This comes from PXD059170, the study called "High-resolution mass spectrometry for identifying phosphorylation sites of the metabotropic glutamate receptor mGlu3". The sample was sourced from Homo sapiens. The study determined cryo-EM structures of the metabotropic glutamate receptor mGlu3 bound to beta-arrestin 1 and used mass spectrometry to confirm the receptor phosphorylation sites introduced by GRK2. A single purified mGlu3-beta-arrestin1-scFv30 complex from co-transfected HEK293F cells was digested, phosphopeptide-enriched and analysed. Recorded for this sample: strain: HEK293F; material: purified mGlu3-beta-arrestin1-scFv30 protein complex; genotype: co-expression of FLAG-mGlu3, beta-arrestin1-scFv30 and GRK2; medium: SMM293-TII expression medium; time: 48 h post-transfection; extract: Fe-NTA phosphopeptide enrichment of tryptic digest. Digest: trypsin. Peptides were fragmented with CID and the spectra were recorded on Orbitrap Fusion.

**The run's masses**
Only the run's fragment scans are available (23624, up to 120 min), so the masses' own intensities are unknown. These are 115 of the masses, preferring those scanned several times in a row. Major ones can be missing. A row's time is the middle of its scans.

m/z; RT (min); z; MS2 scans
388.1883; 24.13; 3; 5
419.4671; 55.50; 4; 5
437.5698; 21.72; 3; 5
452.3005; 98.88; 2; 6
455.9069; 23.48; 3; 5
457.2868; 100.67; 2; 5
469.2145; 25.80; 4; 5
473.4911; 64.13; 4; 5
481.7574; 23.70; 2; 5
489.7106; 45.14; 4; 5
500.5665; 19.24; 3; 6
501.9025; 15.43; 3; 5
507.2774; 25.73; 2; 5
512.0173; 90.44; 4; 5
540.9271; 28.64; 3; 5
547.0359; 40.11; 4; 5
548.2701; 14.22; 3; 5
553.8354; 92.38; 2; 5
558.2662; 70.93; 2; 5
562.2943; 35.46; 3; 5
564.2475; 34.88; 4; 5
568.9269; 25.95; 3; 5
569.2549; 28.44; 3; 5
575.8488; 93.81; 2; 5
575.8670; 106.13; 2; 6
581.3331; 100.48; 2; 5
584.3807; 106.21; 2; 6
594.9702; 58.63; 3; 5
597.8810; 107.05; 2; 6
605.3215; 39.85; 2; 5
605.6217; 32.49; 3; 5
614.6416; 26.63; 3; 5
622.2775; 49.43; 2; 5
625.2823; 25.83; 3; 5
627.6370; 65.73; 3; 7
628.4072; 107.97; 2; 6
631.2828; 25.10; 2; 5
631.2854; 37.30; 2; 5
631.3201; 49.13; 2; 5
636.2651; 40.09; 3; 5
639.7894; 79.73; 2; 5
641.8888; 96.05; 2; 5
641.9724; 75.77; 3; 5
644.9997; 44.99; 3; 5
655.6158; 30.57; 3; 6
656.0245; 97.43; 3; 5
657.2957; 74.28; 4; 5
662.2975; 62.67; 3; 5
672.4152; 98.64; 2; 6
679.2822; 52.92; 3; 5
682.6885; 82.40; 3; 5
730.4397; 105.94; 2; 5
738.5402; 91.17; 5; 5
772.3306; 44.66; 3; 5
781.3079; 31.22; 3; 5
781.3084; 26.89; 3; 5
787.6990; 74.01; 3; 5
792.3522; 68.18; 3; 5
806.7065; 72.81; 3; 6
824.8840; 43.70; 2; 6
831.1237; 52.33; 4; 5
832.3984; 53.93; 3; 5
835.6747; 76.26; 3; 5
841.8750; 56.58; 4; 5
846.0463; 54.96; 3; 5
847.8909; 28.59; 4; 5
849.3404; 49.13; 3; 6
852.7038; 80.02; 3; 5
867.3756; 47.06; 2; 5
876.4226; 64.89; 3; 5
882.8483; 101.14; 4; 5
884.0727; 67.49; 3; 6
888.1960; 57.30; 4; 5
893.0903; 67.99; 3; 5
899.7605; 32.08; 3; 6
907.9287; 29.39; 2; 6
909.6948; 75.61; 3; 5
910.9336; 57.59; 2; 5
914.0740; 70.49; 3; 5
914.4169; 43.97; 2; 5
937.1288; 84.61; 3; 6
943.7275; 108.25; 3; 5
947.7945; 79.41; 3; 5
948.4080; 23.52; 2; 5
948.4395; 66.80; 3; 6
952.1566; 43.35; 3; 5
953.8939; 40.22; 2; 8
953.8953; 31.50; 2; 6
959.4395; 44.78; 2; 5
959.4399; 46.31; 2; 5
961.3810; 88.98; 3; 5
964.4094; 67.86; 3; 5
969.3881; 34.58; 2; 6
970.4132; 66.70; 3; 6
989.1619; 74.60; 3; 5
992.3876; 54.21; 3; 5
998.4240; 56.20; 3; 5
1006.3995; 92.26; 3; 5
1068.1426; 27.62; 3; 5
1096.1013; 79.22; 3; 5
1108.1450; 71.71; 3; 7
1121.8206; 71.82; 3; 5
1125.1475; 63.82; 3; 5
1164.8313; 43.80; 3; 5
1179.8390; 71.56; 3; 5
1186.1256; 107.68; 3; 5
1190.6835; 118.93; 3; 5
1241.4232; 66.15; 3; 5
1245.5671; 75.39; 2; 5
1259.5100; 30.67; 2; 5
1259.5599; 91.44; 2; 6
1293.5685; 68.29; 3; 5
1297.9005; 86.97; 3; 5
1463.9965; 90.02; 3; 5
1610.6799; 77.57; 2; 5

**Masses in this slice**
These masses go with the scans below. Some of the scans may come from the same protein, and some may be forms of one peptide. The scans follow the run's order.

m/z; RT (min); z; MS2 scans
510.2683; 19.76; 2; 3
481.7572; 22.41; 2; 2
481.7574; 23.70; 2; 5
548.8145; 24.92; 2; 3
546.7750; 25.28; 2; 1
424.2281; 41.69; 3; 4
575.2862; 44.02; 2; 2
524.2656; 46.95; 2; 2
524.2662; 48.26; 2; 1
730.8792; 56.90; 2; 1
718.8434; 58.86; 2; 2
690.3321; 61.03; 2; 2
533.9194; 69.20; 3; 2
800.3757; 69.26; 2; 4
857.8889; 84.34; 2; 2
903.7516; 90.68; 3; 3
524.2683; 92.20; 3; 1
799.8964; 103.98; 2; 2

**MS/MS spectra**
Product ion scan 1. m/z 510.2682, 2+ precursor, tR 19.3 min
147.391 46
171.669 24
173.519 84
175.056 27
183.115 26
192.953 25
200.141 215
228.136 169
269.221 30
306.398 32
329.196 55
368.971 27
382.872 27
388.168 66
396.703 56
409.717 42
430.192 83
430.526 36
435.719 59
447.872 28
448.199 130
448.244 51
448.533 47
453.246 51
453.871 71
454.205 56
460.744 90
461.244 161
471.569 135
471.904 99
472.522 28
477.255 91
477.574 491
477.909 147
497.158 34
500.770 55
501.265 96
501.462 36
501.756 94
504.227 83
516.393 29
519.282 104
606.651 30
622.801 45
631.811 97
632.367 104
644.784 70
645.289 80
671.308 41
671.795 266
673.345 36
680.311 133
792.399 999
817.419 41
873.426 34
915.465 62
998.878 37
Matches: {"NIC(cam)IATAEK": "very strong, 99%"}
Source protein: Metabotropic glutamate receptor 3 (GRM3, Q14832)
Peak labels:
147.391 46 n/a
171.669 24 n/a
173.519 84 n/a
175.056 27 n/a
183.115 26 n/a
192.953 25 n/a
200.141 215 a2
228.136 169 b2
269.221 30 n/a
306.398 32 n/a
329.196 55 n/a
368.971 27 n/a
382.872 27 n/a
388.168 66 b3
396.703 56 y7^2+
409.717 42 n/a
430.192 83 n/a
430.526 36 n/a
435.719 59 n/a
447.872 28 n/a
448.199 130 n/a
448.244 51 y4
448.533 47 n/a
453.246 51 y8^2+
453.871 71 n/a
454.205 56 n/a
460.744 90 n/a
461.244 161 n/a
471.569 135 n/a
471.904 99 n/a
472.522 28 n/a
477.255 91 n/a
477.574 491 n/a
477.909 147 n/a
497.158 34 n/a
500.770 55 n/a
501.265 96 precursor-H2O^2+
501.462 36 n/a
501.756 94 precursor-NH3^2+
504.227 83 n/a
516.393 29 n/a
519.282 104 y5
606.651 30 n/a
622.801 45 n/a
631.811 97 n/a
632.367 104 y6
644.784 70 n/a
645.289 80 n/a
671.308 41 n/a
671.795 266 n/a
673.345 36 b6
680.311 133 n/a
792.399 999 y7
817.419 41 n/a
873.426 34 b8
915.465 62 n/a
998.878 37 n/a

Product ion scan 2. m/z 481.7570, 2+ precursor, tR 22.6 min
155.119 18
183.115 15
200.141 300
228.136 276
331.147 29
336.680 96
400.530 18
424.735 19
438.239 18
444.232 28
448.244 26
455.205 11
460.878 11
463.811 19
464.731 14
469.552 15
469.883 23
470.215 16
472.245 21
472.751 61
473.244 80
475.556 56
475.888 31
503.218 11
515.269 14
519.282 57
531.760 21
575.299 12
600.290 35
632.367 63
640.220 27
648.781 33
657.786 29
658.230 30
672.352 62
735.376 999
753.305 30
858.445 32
Against scan 1, this peptide measures about 57.02 Da lighter. Shared peaks include scan 1's b2, y4, y5 and y6. Shifted by that mass, divided by the ion's charge: that scan's b3 to 331.147, y7 to 735.376, y8^2+ to 424.735.
Matches: {"NICIATAEK": "very strong, 99%"}
Source protein: Metabotropic glutamate receptor 3 (GRM3, Q14832)
Peak labels:
155.119 18 n/a
183.115 15 n/a
200.141 300 a2
228.136 276 b2
331.147 29 b3
336.680 96 n/a
400.530 18 n/a
424.735 19 y8^2+
438.239 18 n/a
444.232 28 b4
448.244 26 y4
455.205 11 n/a
460.878 11 n/a
463.811 19 n/a
464.731 14 n/a
469.552 15 n/a
469.883 23 n/a
470.215 16 n/a
472.245 21 n/a
472.751 61 precursor-H2O^2+
473.244 80 precursor-NH3^2+
475.556 56 n/a
475.888 31 n/a
503.218 11 n/a
515.269 14 b5
519.282 57 y5
531.760 21 n/a
575.299 12 n/a
600.290 35 n/a
632.367 63 y6
640.220 27 n/a
648.781 33 n/a
657.786 29 n/a
658.230 30 n/a
672.352 62 n/a
735.376 999 y7
753.305 30 n/a
858.445 32 n/a

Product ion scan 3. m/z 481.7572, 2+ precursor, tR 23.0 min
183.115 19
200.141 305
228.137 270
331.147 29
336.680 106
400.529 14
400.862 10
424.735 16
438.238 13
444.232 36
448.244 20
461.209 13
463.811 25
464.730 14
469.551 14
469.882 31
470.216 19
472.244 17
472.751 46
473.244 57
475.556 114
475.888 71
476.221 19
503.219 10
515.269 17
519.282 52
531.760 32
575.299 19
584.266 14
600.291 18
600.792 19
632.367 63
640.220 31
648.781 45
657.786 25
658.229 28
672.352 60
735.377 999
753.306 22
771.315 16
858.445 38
The same precursor as scan 2 and at about the same time. Recurring here: that scan's b3, b4, b5, y4, y5, y6, y7 and y8^2+.
Matches: {"NICIATAEK": "very strong, 99%"}
Source protein: Metabotropic glutamate receptor 3 (GRM3, Q14832)
Peak labels:
183.115 19 n/a
200.141 305 a2
228.137 270 b2
331.147 29 b3
336.680 106 n/a
400.529 14 n/a
400.862 10 n/a
424.735 16 y8^2+
438.238 13 n/a
444.232 36 b4
448.244 20 y4
461.209 13 n/a
463.811 25 n/a
464.730 14 n/a
469.551 14 n/a
469.882 31 n/a
470.216 19 n/a
472.244 17 n/a
472.751 46 precursor-H2O^2+
473.244 57 precursor-NH3^2+
475.556 114 n/a
475.888 71 n/a
476.221 19 n/a
503.219 10 n/a
515.269 17 b5
519.282 52 y5
531.760 32 n/a
575.299 19 n/a
584.266 14 n/a
600.291 18 n/a
600.792 19 n/a
632.367 63 y6
640.220 31 n/a
648.781 45 n/a
657.786 25 n/a
658.229 28 n/a
672.352 60 n/a
735.377 999 y7
753.306 22 n/a
771.315 16 n/a
858.445 38 n/a

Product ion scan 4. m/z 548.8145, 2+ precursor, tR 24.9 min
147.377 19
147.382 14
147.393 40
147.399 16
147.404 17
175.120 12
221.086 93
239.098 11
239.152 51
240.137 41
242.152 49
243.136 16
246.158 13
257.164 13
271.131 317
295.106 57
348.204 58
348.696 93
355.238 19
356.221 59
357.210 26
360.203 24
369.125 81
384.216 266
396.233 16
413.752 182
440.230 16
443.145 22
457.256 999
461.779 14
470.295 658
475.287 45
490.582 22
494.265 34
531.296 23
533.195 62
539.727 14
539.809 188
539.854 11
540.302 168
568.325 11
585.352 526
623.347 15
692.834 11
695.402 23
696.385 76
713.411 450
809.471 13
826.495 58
Matches: {"(fo)-ELLQKPNAR": "strong, 90%"}
Source protein: Metabotropic glutamate receptor 3 (GRM3, Q14832)
Peak labels:
147.377 19 n/a
147.382 14 n/a
147.393 40 n/a
147.399 16 n/a
147.404 17 n/a
175.120 12 y1
221.086 93 n/a
239.098 11 n/a
239.152 51 n/a
240.137 41 n/a
242.152 49 int LQ
243.136 16 a2
246.158 13 y2
257.164 13 int QK
271.131 317 b2
295.106 57 n/a
348.204 58 n/a
348.696 93 y6-NH3^2+
355.238 19 int LLQ
356.221 59 a3
357.210 26 y6^2+
360.203 24 y3
369.125 81 n/a
384.216 266 b3
396.233 16 n/a
413.752 182 y7^2+
440.230 16 y4-NH3
443.145 22 n/a
457.256 999 y4
461.779 14 y8-NH3^2+
470.295 658 y8^2+
475.287 45 n/a
490.582 22 n/a
494.265 34 b4-H2O
531.296 23 n/a
533.195 62 n/a
539.727 14 n/a
539.809 188 precursor-H2O^2+
539.854 11 n/a
540.302 168 precursor-NH3^2+
568.325 11 y5-NH3
585.352 526 y5
623.347 15 b5-NH3
692.834 11 n/a
695.402 23 n/a
696.385 76 y6-NH3
713.411 450 y6
809.471 13 y7-NH3
826.495 58 y7

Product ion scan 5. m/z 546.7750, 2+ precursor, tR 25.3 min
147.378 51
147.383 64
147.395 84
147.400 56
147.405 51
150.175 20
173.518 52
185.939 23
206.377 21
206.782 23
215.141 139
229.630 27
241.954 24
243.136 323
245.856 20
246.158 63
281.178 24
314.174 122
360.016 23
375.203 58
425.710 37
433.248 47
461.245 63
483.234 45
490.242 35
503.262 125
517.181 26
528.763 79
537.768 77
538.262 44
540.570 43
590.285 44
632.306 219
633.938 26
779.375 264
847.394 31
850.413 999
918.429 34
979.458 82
Matches: {"IEAFEQEAR": "very strong, 99%"}
Source protein: Metabotropic glutamate receptor 3 (GRM3, Q14832)
Peak labels:
147.378 51 n/a
147.383 64 n/a
147.395 84 n/a
147.400 56 n/a
147.405 51 n/a
150.175 20 n/a
173.518 52 n/a
185.939 23 n/a
206.377 21 n/a
206.782 23 n/a
215.141 139 a2
229.630 27 n/a
241.954 24 n/a
243.136 323 b2
245.856 20 n/a
246.158 63 y2
281.178 24 n/a
314.174 122 b3
360.016 23 n/a
375.203 58 y3
425.710 37 y7^2+
433.248 47 a4
461.245 63 b4
483.234 45 n/a
490.242 35 n/a
503.262 125 y4
517.181 26 n/a
528.763 79 n/a
537.768 77 precursor-H2O^2+
538.262 44 precursor-NH3^2+
540.570 43 n/a
590.285 44 b5
632.306 219 y5
633.938 26 n/a
779.375 264 y6
847.394 31 b7
850.413 999 y7
918.429 34 b8
979.458 82 y8

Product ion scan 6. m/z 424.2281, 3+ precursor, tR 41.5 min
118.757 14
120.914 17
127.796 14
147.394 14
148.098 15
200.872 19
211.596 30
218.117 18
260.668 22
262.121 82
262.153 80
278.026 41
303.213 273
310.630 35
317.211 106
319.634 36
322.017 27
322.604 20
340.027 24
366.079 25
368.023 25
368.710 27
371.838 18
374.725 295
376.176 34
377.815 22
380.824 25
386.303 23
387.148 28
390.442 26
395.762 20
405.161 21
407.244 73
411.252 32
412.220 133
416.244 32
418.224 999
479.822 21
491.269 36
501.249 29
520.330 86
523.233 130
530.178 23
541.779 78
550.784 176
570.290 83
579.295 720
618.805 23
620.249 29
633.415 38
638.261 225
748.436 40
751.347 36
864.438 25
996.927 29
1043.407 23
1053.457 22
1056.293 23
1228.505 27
Matches: {"LGVHILDTC(cam)SR": "very strong, 99%"}
Source protein: Metabotropic glutamate receptor 3 (GRM3, Q14832)
Peak labels:
118.757 14 n/a
120.914 17 n/a
127.796 14 n/a
147.394 14 n/a
148.098 15 n/a
200.872 19 n/a
211.596 30 y3^2+
218.117 18 n/a
260.668 22 b5^2+
262.121 82 y4^2+
262.153 80 y2
278.026 41 n/a
303.213 273 n/a
310.630 35 y5-H2O^2+
317.211 106 b6^2+
319.634 36 y5^2+
322.017 27 n/a
322.604 20 n/a
340.027 24 n/a
366.079 25 n/a
368.023 25 n/a
368.710 27 n/a
371.838 18 n/a
374.725 295 b7^2+
376.176 34 y6^2+
377.815 22 n/a
380.824 25 n/a
386.303 23 n/a
387.148 28 n/a
390.442 26 n/a
395.762 20 n/a
405.161 21 y3-NH3
407.244 73 b4
411.252 32 n/a
412.220 133 n/a
416.244 32 b8-H2O^2+
418.224 999 precursor-H2O^3+
479.822 21 n/a
491.269 36 n/a
501.249 29 y8^2+
520.330 86 b5
523.233 130 y4
530.178 23 n/a
541.779 78 y9-H2O^2+
550.784 176 y9^2+
570.290 83 y10-H2O^2+
579.295 720 y10^2+
618.805 23 n/a
620.249 29 y5-H2O
633.415 38 b6
638.261 225 y5
748.436 40 b7
751.347 36 y6
864.438 25 y7
996.927 29 n/a
1043.407 23 n/a
1053.457 22 n/a
1056.293 23 n/a
1228.505 27 n/a

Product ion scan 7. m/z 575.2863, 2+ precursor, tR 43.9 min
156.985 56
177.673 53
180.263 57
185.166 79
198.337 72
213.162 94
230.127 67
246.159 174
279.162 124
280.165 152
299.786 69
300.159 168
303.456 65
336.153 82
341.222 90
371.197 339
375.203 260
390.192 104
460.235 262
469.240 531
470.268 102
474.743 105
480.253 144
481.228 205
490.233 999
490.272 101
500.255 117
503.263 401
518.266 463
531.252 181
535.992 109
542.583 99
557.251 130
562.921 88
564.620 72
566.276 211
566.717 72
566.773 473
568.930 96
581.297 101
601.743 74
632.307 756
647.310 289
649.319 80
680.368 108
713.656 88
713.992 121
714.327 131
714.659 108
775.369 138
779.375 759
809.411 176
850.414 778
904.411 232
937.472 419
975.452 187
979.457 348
Against scan 5, the neutral mass is about 57.02 Da heavier. Recurring here: scan 5's y2, y3, y4, y5, y6, y7 and y8. Moved by the same mass: that scan's b2 to 300.159 (b3 here), b3 to 371.197 (b4 here), b4 to 518.266 (b5 here), b5 to 647.310 (b6 here), b7 to 904.411 (b8 here).
Matches: {"GIEAFEQEAR": "very strong, 99%"}
Source protein: Metabotropic glutamate receptor 3 (GRM3, Q14832)
Peak labels:
156.985 56 n/a
177.673 53 n/a
180.263 57 n/a
185.166 79 n/a
198.337 72 n/a
213.162 94 n/a
230.127 67 n/a
246.159 174 y2
279.162 124 n/a
280.165 152 n/a
299.786 69 n/a
300.159 168 b3
303.456 65 n/a
336.153 82 n/a
341.222 90 n/a
371.197 339 b4
375.203 260 y3
390.192 104 y6^2+
460.235 262 n/a
469.240 531 n/a
470.268 102 n/a
474.743 105 n/a
480.253 144 n/a
481.228 205 y8-H2O^2+
490.233 999 y8^2+
490.272 101 a5
500.255 117 b5-H2O
503.263 401 y4
518.266 463 b5
531.252 181 n/a
535.992 109 n/a
542.583 99 n/a
557.251 130 n/a
562.921 88 n/a
564.620 72 n/a
566.276 211 precursor-H2O^2+
566.717 72 n/a
566.773 473 precursor-NH3^2+
568.930 96 n/a
581.297 101 n/a
601.743 74 n/a
632.307 756 y5
647.310 289 b6
649.319 80 n/a
680.368 108 n/a
713.656 88 n/a
713.992 121 n/a
714.327 131 n/a
714.659 108 n/a
775.369 138 b7
779.375 759 y6
809.411 176 n/a
850.414 778 y7
904.411 232 b8
937.472 419 n/a
975.452 187 b9
979.457 348 y8

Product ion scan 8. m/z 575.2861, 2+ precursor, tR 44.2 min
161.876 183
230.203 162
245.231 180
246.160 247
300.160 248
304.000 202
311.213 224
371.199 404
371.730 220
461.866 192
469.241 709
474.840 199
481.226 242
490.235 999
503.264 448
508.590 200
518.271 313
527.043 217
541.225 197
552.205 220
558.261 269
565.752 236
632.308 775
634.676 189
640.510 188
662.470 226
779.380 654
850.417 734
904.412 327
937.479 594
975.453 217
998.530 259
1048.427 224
The same precursor as scan 7 and at about the same time. Shared peaks include scan 7's b8, b9, y2, y4, y5, y6, y7 and y8^2+.
Matches: {"GIEAFEQEAR": "very strong, 99%"}
Source protein: Metabotropic glutamate receptor 3 (GRM3, Q14832)
Peak labels:
161.876 183 n/a
230.203 162 n/a
245.231 180 n/a
246.160 247 y2
300.160 248 b3
304.000 202 n/a
311.213 224 n/a
371.199 404 b4
371.730 220 n/a
461.866 192 n/a
469.241 709 n/a
474.840 199 n/a
481.226 242 y8-H2O^2+
490.235 999 y8^2+
503.264 448 y4
508.590 200 n/a
518.271 313 b5
527.043 217 n/a
541.225 197 n/a
552.205 220 n/a
558.261 269 n/a
565.752 236 n/a
632.308 775 y5
634.676 189 n/a
640.510 188 n/a
662.470 226 n/a
779.380 654 y6
850.417 734 y7
904.412 327 b8
937.479 594 n/a
975.453 217 b9
998.530 259 n/a
1048.427 224 n/a

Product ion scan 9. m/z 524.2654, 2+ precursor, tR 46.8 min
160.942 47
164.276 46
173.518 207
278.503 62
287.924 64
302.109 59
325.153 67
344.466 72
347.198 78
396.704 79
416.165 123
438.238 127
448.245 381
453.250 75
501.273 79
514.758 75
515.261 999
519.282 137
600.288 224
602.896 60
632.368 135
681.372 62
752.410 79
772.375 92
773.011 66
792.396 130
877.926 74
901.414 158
Compared with scan 1, this peptide measures about 27.99 Da heavier. Recurring here: scan 1's y4, y5, y6, y7, y7^2+ and y8^2+. Moved by the same mass: scan 1's b3 to 416.165, b8 to 901.414.
Matches: {"(fo)-NIC(cam)IATAEK": "strong, 90%"}
Source protein: Metabotropic glutamate receptor 3 (GRM3, Q14832)
Peak labels:
160.942 47 n/a
164.276 46 n/a
173.518 207 n/a
278.503 62 n/a
287.924 64 n/a
302.109 59 n/a
325.153 67 n/a
344.466 72 n/a
347.198 78 y3
396.704 79 y7^2+
416.165 123 b3
438.238 127 n/a
448.245 381 y4
453.250 75 y8^2+
501.273 79 y5-H2O
514.758 75 n/a
515.261 999 precursor-H2O^2+
519.282 137 y5
600.288 224 b5
602.896 60 n/a
632.368 135 y6
681.372 62 n/a
752.410 79 n/a
772.375 92 b7
773.011 66 n/a
792.396 130 y7
877.926 74 n/a
901.414 158 b8

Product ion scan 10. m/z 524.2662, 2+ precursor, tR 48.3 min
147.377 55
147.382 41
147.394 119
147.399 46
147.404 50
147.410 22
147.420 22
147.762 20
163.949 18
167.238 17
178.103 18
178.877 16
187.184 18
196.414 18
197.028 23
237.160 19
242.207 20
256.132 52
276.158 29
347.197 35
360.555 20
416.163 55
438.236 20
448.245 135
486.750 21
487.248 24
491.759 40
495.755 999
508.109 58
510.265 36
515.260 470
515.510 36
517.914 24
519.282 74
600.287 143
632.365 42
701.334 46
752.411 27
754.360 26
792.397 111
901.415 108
The same precursor as scan 9. The peaks in common include that scan's b3, b5, b8, y3, y4, y5, y6 and y7.
Matches: {"(fo)-NIC(cam)IATAEK": "strong, 90%"}
Source protein: Metabotropic glutamate receptor 3 (GRM3, Q14832)
Peak labels:
147.377 55 n/a
147.382 41 n/a
147.394 119 n/a
147.399 46 n/a
147.404 50 n/a
147.410 22 n/a
147.420 22 n/a
147.762 20 n/a
163.949 18 n/a
167.238 17 n/a
178.103 18 n/a
178.877 16 n/a
187.184 18 n/a
196.414 18 n/a
197.028 23 n/a
237.160 19 n/a
242.207 20 n/a
256.132 52 b2
276.158 29 y2
347.197 35 y3
360.555 20 n/a
416.163 55 b3
438.236 20 n/a
448.245 135 y4
486.750 21 n/a
487.248 24 n/a
491.759 40 n/a
495.755 999 n/a
508.109 58 n/a
510.265 36 n/a
515.260 470 precursor-H2O^2+
515.510 36 n/a
517.914 24 n/a
519.282 74 y5
600.287 143 b5
632.365 42 y6
701.334 46 b6
752.411 27 n/a
754.360 26 b7-H2O
792.397 111 y7
901.415 108 b8

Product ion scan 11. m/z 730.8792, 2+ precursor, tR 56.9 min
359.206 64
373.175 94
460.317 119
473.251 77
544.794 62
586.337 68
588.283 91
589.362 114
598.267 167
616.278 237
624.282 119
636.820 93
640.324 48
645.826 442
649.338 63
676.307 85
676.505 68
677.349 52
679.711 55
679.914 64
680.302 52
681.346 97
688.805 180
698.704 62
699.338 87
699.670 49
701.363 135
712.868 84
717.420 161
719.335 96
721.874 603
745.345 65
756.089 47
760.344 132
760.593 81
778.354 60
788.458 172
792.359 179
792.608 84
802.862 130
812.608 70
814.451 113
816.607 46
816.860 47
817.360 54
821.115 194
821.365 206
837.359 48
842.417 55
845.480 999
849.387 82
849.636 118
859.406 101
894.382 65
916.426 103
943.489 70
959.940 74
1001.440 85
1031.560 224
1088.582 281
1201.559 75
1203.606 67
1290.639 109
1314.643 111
Matches: {"VASDGWGAQESIIK": "very strong, 99%"}
Source protein: Metabotropic glutamate receptor 3 (GRM3, Q14832)
Peak labels:
359.206 64 n/a
373.175 94 b4
460.317 119 y4
473.251 77 n/a
544.794 62 y10^2+
586.337 68 n/a
588.283 91 a6
589.362 114 y5
598.267 167 b6-H2O
616.278 237 b6
624.282 119 n/a
636.820 93 y12-H2O^2+
640.324 48 n/a
645.826 442 y12^2+
649.338 63 n/a
676.307 85 n/a
676.505 68 n/a
677.349 52 n/a
679.711 55 n/a
679.914 64 n/a
680.302 52 n/a
681.346 97 y13^2+
688.805 180 n/a
698.704 62 n/a
699.338 87 n/a
699.670 49 n/a
701.363 135 n/a
712.868 84 n/a
717.420 161 y6
719.335 96 n/a
721.874 603 precursor-H2O^2+
745.345 65 n/a
756.089 47 n/a
760.344 132 n/a
760.593 81 n/a
778.354 60 n/a
788.458 172 y7
792.359 179 n/a
792.608 84 n/a
802.862 130 n/a
812.608 70 n/a
814.451 113 n/a
816.607 46 n/a
816.860 47 n/a
817.360 54 n/a
821.115 194 n/a
821.365 206 n/a
837.359 48 n/a
842.417 55 n/a
845.480 999 y8
849.387 82 n/a
849.636 118 n/a
859.406 101 n/a
894.382 65 n/a
916.426 103 n/a
943.489 70 n/a
959.940 74 n/a
1001.440 85 b10
1031.560 224 y9
1088.582 281 y10
1201.559 75 b12
1203.606 67 y11
1290.639 109 y12
1314.643 111 b13

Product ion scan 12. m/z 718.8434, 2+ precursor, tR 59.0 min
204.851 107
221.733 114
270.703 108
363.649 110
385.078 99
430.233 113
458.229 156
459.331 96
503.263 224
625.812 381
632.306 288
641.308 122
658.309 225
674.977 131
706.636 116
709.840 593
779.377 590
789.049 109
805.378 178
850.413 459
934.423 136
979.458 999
Against scan 7, the neutral mass is about 287.11 Da heavier. Recurring here: that scan's y4, y5, y6, y7 and y8. Moved by the same mass: that scan's b4 to 658.309 (b7 here), b5 to 805.378 (b8 here), b6 to 934.423 (b9 here).
Matches: {"GETGIEAFEQEAR": "very strong, 99%"}
Source protein: Metabotropic glutamate receptor 3 (GRM3, Q14832)
Peak labels:
204.851 107 n/a
221.733 114 n/a
270.703 108 n/a
363.649 110 n/a
385.078 99 n/a
430.233 113 a5
458.229 156 b5
459.331 96 n/a
503.263 224 y4
625.812 381 y11^2+
632.306 288 y5
641.308 122 n/a
658.309 225 b7
674.977 131 n/a
706.636 116 n/a
709.840 593 precursor-H2O^2+
779.377 590 y6
789.049 109 n/a
805.378 178 b8
850.413 459 y7
934.423 136 b9
979.458 999 y8

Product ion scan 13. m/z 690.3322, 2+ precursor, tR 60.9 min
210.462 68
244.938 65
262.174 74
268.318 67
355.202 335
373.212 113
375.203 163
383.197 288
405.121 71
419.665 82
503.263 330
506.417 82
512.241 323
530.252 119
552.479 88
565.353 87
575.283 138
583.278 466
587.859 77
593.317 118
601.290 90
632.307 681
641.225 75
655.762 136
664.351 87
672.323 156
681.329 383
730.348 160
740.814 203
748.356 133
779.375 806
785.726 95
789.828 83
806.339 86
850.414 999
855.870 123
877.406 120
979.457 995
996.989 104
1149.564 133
Compared with scan 12, the neutral mass is about 57.02 Da lighter. Recurring here: that scan's y4, y5, y6, y7 and y8. Shifted by that mass: that scan's b7 to 601.290 (b6 here), b8 to 748.356 (b7 here), b9 to 877.406 (b8 here).
Matches: {"ETGIEAFEQEAR": "very strong, 99%"}
Source protein: Metabotropic glutamate receptor 3 (GRM3, Q14832)
Peak labels:
210.462 68 n/a
244.938 65 n/a
262.174 74 n/a
268.318 67 n/a
355.202 335 n/a
373.212 113 n/a
375.203 163 y3
383.197 288 b4-H2O
405.121 71 n/a
419.665 82 n/a
503.263 330 y4
506.417 82 n/a
512.241 323 b5-H2O
530.252 119 b5
552.479 88 n/a
565.353 87 n/a
575.283 138 y10^2+
583.278 466 b6-H2O
587.859 77 n/a
593.317 118 n/a
601.290 90 b6
632.307 681 y5
641.225 75 n/a
655.762 136 n/a
664.351 87 n/a
672.323 156 n/a
681.329 383 precursor-H2O^2+
730.348 160 b7-H2O
740.814 203 n/a
748.356 133 b7
779.375 806 y6
785.726 95 n/a
789.828 83 n/a
806.339 86 n/a
850.414 999 y7
855.870 123 n/a
877.406 120 b8
979.457 995 y8
996.989 104 n/a
1149.564 133 y10

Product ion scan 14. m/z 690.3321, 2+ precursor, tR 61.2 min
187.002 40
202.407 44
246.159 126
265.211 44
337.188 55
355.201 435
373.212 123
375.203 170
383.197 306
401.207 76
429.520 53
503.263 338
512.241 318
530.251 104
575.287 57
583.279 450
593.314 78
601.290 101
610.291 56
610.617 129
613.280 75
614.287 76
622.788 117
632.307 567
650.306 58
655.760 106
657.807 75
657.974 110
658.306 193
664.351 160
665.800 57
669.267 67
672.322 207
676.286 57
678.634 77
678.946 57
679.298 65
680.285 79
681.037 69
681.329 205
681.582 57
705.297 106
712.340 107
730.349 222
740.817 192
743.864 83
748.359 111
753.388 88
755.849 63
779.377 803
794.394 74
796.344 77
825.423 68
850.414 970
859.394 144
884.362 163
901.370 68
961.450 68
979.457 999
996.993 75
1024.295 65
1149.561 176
The same precursor as scan 13 and at about the same time. Shared peaks include that scan's y3, y4, y5, y6, y7, y8, y10 and y10^2+.
Matches: {"ETGIEAFEQEAR": "very strong, 99%"}
Source protein: Metabotropic glutamate receptor 3 (GRM3, Q14832)
Peak labels:
187.002 40 n/a
202.407 44 n/a
246.159 126 y2
265.211 44 n/a
337.188 55 n/a
355.201 435 n/a
373.212 123 a4
375.203 170 y3
383.197 306 b4-H2O
401.207 76 b4
429.520 53 n/a
503.263 338 y4
512.241 318 b5-H2O
530.251 104 b5
575.287 57 y10^2+
583.279 450 b6-H2O
593.314 78 n/a
601.290 101 b6
610.291 56 n/a
610.617 129 n/a
613.280 75 n/a
614.287 76 n/a
622.788 117 n/a
632.307 567 y5
650.306 58 n/a
655.760 106 n/a
657.807 75 n/a
657.974 110 n/a
658.306 193 n/a
664.351 160 n/a
665.800 57 n/a
669.267 67 n/a
672.322 207 n/a
676.286 57 n/a
678.634 77 n/a
678.946 57 n/a
679.298 65 n/a
680.285 79 n/a
681.037 69 n/a
681.329 205 precursor-H2O^2+
681.582 57 n/a
705.297 106 n/a
712.340 107 n/a
730.349 222 b7-H2O
740.817 192 n/a
743.864 83 n/a
748.359 111 b7
753.388 88 n/a
755.849 63 n/a
779.377 803 y6
794.394 74 n/a
796.344 77 n/a
825.423 68 n/a
850.414 970 y7
859.394 144 b8-H2O
884.362 163 n/a
901.370 68 n/a
961.450 68 y8-H2O
979.457 999 y8
996.993 75 n/a
1024.295 65 n/a
1149.561 176 y10

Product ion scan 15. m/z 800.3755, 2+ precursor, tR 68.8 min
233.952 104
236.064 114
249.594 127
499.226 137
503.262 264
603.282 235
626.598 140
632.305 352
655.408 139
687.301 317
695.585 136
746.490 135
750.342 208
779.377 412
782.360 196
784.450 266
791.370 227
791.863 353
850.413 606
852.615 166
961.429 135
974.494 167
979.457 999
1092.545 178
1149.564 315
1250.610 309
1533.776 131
Relative to scan 12, the neutral mass is about 163.06 Da heavier. Recurring here: that scan's y4, y5, y6, y7 and y8.
Matches: {"YGETGIEAFEQEAR": "very strong, 99%"}
Source protein: Metabotropic glutamate receptor 3 (GRM3, Q14832)
Peak labels:
233.952 104 n/a
236.064 114 n/a
249.594 127 n/a
499.226 137 n/a
503.262 264 y4
603.282 235 b6-H2O
626.598 140 n/a
632.305 352 y5
655.408 139 n/a
687.301 317 n/a
695.585 136 n/a
746.490 135 n/a
750.342 208 b7
779.377 412 y6
782.360 196 n/a
784.450 266 n/a
791.370 227 precursor-H2O^2+
791.863 353 precursor-NH3^2+
850.413 606 y7
852.615 166 n/a
961.429 135 n/a
974.494 167 n/a
979.457 999 y8
1092.545 178 y9
1149.564 315 y10
1250.610 309 y11
1533.776 131 n/a

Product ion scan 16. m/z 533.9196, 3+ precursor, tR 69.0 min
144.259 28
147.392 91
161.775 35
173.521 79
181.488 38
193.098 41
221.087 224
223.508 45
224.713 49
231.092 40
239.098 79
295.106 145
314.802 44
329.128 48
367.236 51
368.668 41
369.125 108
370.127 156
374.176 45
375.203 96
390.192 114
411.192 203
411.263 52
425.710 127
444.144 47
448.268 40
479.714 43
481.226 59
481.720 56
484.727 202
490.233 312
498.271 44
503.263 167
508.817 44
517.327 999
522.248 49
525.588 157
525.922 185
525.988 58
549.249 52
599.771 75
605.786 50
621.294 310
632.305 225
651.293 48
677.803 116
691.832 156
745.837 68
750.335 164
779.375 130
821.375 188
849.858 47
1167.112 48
Same neutral mass as scan 15, at another charge and at about the same time. The peaks in common include scan 15's b7, y4, y5 and y6.
Matches: {"YGETGIEAFEQEAR": "strong, 90%"}
Source protein: Metabotropic glutamate receptor 3 (GRM3, Q14832)
Peak labels:
144.259 28 n/a
147.392 91 n/a
161.775 35 n/a
173.521 79 n/a
181.488 38 n/a
193.098 41 a2
221.087 224 n/a
223.508 45 n/a
224.713 49 n/a
231.092 40 n/a
239.098 79 n/a
295.106 145 n/a
314.802 44 n/a
329.128 48 n/a
367.236 51 n/a
368.668 41 n/a
369.125 108 n/a
370.127 156 n/a
374.176 45 n/a
375.203 96 y3
390.192 114 y6^2+
411.192 203 n/a
411.263 52 n/a
425.710 127 y7^2+
444.144 47 n/a
448.268 40 n/a
479.714 43 n/a
481.226 59 y8-H2O^2+
481.720 56 y8-NH3^2+
484.727 202 n/a
490.233 312 y8^2+
498.271 44 n/a
503.263 167 y4
508.817 44 n/a
517.327 999 n/a
522.248 49 n/a
525.588 157 n/a
525.922 185 n/a
525.988 58 n/a
549.249 52 n/a
599.771 75 n/a
605.786 50 n/a
621.294 310 b6
632.305 225 y5
651.293 48 n/a
677.803 116 n/a
691.832 156 n/a
745.837 68 n/a
750.335 164 b7
779.375 130 y6
821.375 188 b8
849.858 47 n/a
1167.112 48 n/a

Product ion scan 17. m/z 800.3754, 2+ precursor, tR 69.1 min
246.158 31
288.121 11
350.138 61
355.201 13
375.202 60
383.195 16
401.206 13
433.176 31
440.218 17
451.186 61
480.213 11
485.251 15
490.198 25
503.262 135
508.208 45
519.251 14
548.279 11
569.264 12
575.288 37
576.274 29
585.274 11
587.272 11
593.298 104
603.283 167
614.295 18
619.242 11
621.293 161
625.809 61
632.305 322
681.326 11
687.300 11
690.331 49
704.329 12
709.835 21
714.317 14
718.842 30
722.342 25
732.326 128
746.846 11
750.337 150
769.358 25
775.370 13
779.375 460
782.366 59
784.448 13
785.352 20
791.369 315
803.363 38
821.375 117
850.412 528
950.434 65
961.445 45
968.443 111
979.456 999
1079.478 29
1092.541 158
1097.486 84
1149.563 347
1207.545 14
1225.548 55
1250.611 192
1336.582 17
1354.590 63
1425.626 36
Same precursor as scan 15 and at about the same time. Shared peaks include scan 15's y4, y5, y6, y7, y8, y9, y10 and y11.
Matches: {"YGETGIEAFEQEAR": "very strong, 99%"}
Source protein: Metabotropic glutamate receptor 3 (GRM3, Q14832)
Peak labels:
246.158 31 y2
288.121 11 int GET
350.138 61 b3
355.201 13 n/a
375.202 60 y3
383.195 16 n/a
401.206 13 int ETGI
433.176 31 b4-H2O
440.218 17 n/a
451.186 61 b4
480.213 11 a5
485.251 15 y4-H2O
490.198 25 b5-H2O
503.262 135 y4
508.208 45 b5
519.251 14 n/a
548.279 11 n/a
569.264 12 n/a
575.288 37 y10^2+
576.274 29 n/a
585.274 11 n/a
587.272 11 n/a
593.298 104 a6
603.283 167 b6-H2O
614.295 18 y5-H2O
619.242 11 n/a
621.293 161 b6
625.809 61 y11^2+
632.305 322 y5
681.326 11 y12-H2O^2+
687.300 11 n/a
690.331 49 y12^2+
704.329 12 n/a
709.835 21 y13-H2O^2+
714.317 14 n/a
718.842 30 y13^2+
722.342 25 a7
732.326 128 b7-H2O
746.846 11 n/a
750.337 150 b7
769.358 25 n/a
775.370 13 n/a
779.375 460 y6
782.366 59 n/a
784.448 13 n/a
785.352 20 n/a
791.369 315 precursor-H2O^2+
803.363 38 b8-H2O
821.375 117 b8
850.412 528 y7
950.434 65 b9-H2O
961.445 45 y8-H2O
968.443 111 b9
979.456 999 y8
1079.478 29 b10-H2O
1092.541 158 y9
1097.486 84 b10
1149.563 347 y10
1207.545 14 b11-H2O
1225.548 55 b11
1250.611 192 y11
1336.582 17 b12-H2O
1354.590 63 b12
1425.626 36 b13

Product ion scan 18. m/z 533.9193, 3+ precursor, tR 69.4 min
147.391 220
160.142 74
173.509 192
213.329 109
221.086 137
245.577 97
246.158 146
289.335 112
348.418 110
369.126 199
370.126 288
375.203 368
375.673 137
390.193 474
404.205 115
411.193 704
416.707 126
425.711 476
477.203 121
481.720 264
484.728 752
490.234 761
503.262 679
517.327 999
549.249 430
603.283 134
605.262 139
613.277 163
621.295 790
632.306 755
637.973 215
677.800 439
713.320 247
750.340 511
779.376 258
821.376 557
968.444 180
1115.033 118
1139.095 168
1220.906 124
Same neutral mass as scan 17, in a different charge state and at about the same time. Shared peaks include that scan's b7, b8, b9, y2, y3, y4, y5 and y6.
Matches: {"YGETGIEAFEQEAR": "very strong, 98%"}
Source protein: Metabotropic glutamate receptor 3 (GRM3, Q14832)
Peak labels:
147.391 220 n/a
160.142 74 n/a
173.509 192 n/a
213.329 109 n/a
221.086 137 n/a
245.577 97 n/a
246.158 146 y2
289.335 112 n/a
348.418 110 n/a
369.126 199 n/a
370.126 288 n/a
375.203 368 y3
375.673 137 n/a
390.193 474 y6^2+
404.205 115 n/a
411.193 704 n/a
416.707 126 y7-H2O^2+
425.711 476 y7^2+
477.203 121 int EAFE
481.720 264 y8-NH3^2+
484.728 752 n/a
490.234 761 y8^2+
503.262 679 y4
517.327 999 n/a
549.249 430 n/a
603.283 134 b6-H2O
605.262 139 n/a
613.277 163 n/a
621.295 790 b6
632.306 755 y5
637.973 215 n/a
677.800 439 n/a
713.320 247 n/a
750.340 511 b7
779.376 258 y6
821.376 557 b8
968.444 180 b9
1115.033 118 n/a
1139.095 168 n/a
1220.906 124 n/a

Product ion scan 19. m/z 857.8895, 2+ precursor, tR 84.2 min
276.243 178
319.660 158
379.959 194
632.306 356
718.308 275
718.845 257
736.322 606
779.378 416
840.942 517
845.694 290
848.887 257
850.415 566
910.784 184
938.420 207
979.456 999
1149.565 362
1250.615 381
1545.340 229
Compared with scan 16, this peptide measures about 115.03 Da heavier. Shared peaks include that scan's y5 and y6. Shifted by that mass: scan 16's b6 to 736.322 (b7 here).
Matches: {"DYGETGIEAFEQEAR": "very strong, 99%"}
Source protein: Metabotropic glutamate receptor 3 (GRM3, Q14832)
Peak labels:
276.243 178 n/a
319.660 158 n/a
379.959 194 n/a
632.306 356 y5
718.308 275 b7-H2O
718.845 257 y13^2+
736.322 606 b7
779.378 416 y6
840.942 517 n/a
845.694 290 n/a
848.887 257 precursor-H2O^2+
850.415 566 y7
910.784 184 n/a
938.420 207 n/a
979.456 999 y8
1149.565 362 y10
1250.615 381 y11
1545.340 229 n/a

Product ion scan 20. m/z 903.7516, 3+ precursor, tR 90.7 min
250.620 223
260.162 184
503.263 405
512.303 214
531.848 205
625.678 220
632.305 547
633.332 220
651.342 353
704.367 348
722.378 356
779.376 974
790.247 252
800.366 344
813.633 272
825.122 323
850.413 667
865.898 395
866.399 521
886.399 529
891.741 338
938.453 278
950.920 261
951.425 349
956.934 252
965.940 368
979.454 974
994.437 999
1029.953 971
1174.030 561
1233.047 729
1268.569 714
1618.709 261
Against scan 19, the neutral mass is about 994.47 Da heavier. The peaks in common include that scan's y5, y6, y7 and y8.
Matches: {"TYVSTVASEGDYGETGIEAFEQEAR": "strong, 90%"}
Source protein: Metabotropic glutamate receptor 3 (GRM3, Q14832)
Peak labels:
250.620 223 n/a
260.162 184 n/a
503.263 405 y4
512.303 214 n/a
531.848 205 n/a
625.678 220 n/a
632.305 547 y5
633.332 220 b6-H2O
651.342 353 b6
704.367 348 b7-H2O
722.378 356 b7
779.376 974 y6
790.247 252 n/a
800.366 344 n/a
813.633 272 n/a
825.122 323 n/a
850.413 667 y7
865.898 395 n/a
866.399 521 n/a
886.399 529 y16^2+
891.741 338 n/a
938.453 278 b9
950.920 261 y17^2+
951.425 349 y17^2+ isotope
956.934 252 n/a
965.940 368 n/a
979.454 974 y8
994.437 999 y18^2+
1029.953 971 y19^2+
1174.030 561 n/a
1233.047 729 n/a
1268.569 714 n/a
1618.709 261 n/a

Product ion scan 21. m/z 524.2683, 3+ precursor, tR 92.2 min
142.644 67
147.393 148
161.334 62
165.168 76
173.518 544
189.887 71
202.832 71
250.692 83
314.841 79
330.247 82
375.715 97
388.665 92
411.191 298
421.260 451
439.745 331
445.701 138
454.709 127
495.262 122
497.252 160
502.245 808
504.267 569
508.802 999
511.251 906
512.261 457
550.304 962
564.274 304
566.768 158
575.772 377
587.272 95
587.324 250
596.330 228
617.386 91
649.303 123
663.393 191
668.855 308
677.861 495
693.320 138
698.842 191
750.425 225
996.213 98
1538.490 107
Matches: {"DTYALEQSLEFVR": "very strong, 99%"}
Source protein: Metabotropic glutamate receptor 3 (GRM3, Q14832)
Peak labels:
142.644 67 n/a
147.393 148 n/a
161.334 62 n/a
165.168 76 n/a
173.518 544 n/a
189.887 71 n/a
202.832 71 n/a
250.692 83 n/a
314.841 79 n/a
330.247 82 n/a
375.715 97 y6^2+
388.665 92 n/a
411.191 298 n/a
421.260 451 y3
439.745 331 y7^2+
445.701 138 n/a
454.709 127 n/a
495.262 122 y8-H2O^2+
497.252 160 n/a
502.245 808 n/a
504.267 569 y8^2+
508.802 999 n/a
511.251 906 n/a
512.261 457 n/a
550.304 962 y4
564.274 304 b5
566.768 158 n/a
575.772 377 n/a
587.272 95 n/a
587.324 250 y10-H2O^2+
596.330 228 y10^2+
617.386 91 n/a
649.303 123 n/a
663.393 191 y5
668.855 308 y11-H2O^2+
677.861 495 y11^2+
693.320 138 b6
698.842 191 n/a
750.425 225 y6
996.213 98 n/a
1538.490 107 n/a

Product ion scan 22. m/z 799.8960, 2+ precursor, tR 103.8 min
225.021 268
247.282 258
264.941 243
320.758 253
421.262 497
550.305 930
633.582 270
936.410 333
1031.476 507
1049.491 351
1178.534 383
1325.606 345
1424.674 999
Matches: none found

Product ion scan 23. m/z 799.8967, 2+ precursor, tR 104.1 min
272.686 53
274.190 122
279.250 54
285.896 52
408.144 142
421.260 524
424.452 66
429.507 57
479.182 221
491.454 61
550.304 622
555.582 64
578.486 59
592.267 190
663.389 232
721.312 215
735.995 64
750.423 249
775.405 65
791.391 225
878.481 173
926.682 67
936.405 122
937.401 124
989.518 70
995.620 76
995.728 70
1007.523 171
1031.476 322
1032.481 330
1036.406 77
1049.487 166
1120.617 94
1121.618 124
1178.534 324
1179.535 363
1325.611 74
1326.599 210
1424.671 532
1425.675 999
Against scan 21, this peptide measures about 28.00 Da heavier. Recurring here: scan 21's y3, y4, y5 and y6. Shifted by that mass: scan 21's b5 to 592.267, b6 to 721.312.
Matches: {"(fo)-DTYALEQSLEFVR": "strong, 90%"}
Source protein: Metabotropic glutamate receptor 3 (GRM3, Q14832)
Peak labels:
272.686 53 n/a
274.190 122 y2
279.250 54 n/a
285.896 52 n/a
408.144 142 b3
421.260 524 y3
424.452 66 n/a
429.507 57 n/a
479.182 221 b4
491.454 61 n/a
550.304 622 y4
555.582 64 n/a
578.486 59 n/a
592.267 190 b5
663.389 232 y5
721.312 215 b6
735.995 64 n/a
750.423 249 y6
775.405 65 n/a
791.391 225 n/a
878.481 173 y7
926.682 67 n/a
936.405 122 b8
937.401 124 b8 isotope
989.518 70 y8-H2O
995.620 76 n/a
995.728 70 n/a
1007.523 171 y8
1031.476 322 b9-H2O
1032.481 330 b9-H2O isotope
1036.406 77 n/a
1049.487 166 b9
1120.617 94 y9
1121.618 124 y9 isotope
1178.534 324 b10
1179.535 363 b10 isotope
1325.611 74 b11
1326.599 210 n/a
1424.671 532 b12
1425.675 999 n/a

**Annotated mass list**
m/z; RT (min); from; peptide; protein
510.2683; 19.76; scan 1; NIC(cam)IATAEK; GRM3
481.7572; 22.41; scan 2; NICIATAEK; GRM3
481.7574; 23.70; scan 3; NICIATAEK; GRM3
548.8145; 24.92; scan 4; (fo)-ELLQKPNAR; GRM3
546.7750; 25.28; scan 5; IEAFEQEAR; GRM3
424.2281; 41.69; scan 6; LGVHILDTC(cam)SR; GRM3
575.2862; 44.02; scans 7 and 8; GIEAFEQEAR; GRM3
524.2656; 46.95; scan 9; (fo)-NIC(cam)IATAEK; GRM3
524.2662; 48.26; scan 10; (fo)-NIC(cam)IATAEK; GRM3
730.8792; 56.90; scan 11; VASDGWGAQESIIK; GRM3
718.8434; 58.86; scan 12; GETGIEAFEQEAR; GRM3
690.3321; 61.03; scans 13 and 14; ETGIEAFEQEAR; GRM3
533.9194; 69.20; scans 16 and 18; YGETGIEAFEQEAR; GRM3
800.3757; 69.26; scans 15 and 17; YGETGIEAFEQEAR; GRM3
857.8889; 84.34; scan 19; DYGETGIEAFEQEAR; GRM3
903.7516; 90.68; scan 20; TYVSTVASEGDYGETGIEAFEQEAR; GRM3
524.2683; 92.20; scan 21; DTYALEQSLEFVR; GRM3
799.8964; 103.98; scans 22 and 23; (fo)-DTYALEQSLEFVR; GRM3

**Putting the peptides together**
- Scans 1, 2, 3, 4, 5, 6, 7, 8, 9, 10, 11, 12, 13, 14, 15, 16, 17, 18, 19, 20, 21 and 23: 12 peptides of Metabotropic glutamate receptor 3 (GRM3, Q14832). These scans cover residues 91-114, 211-235, 238-246, 262-270 and 298-311 of its 879 residues.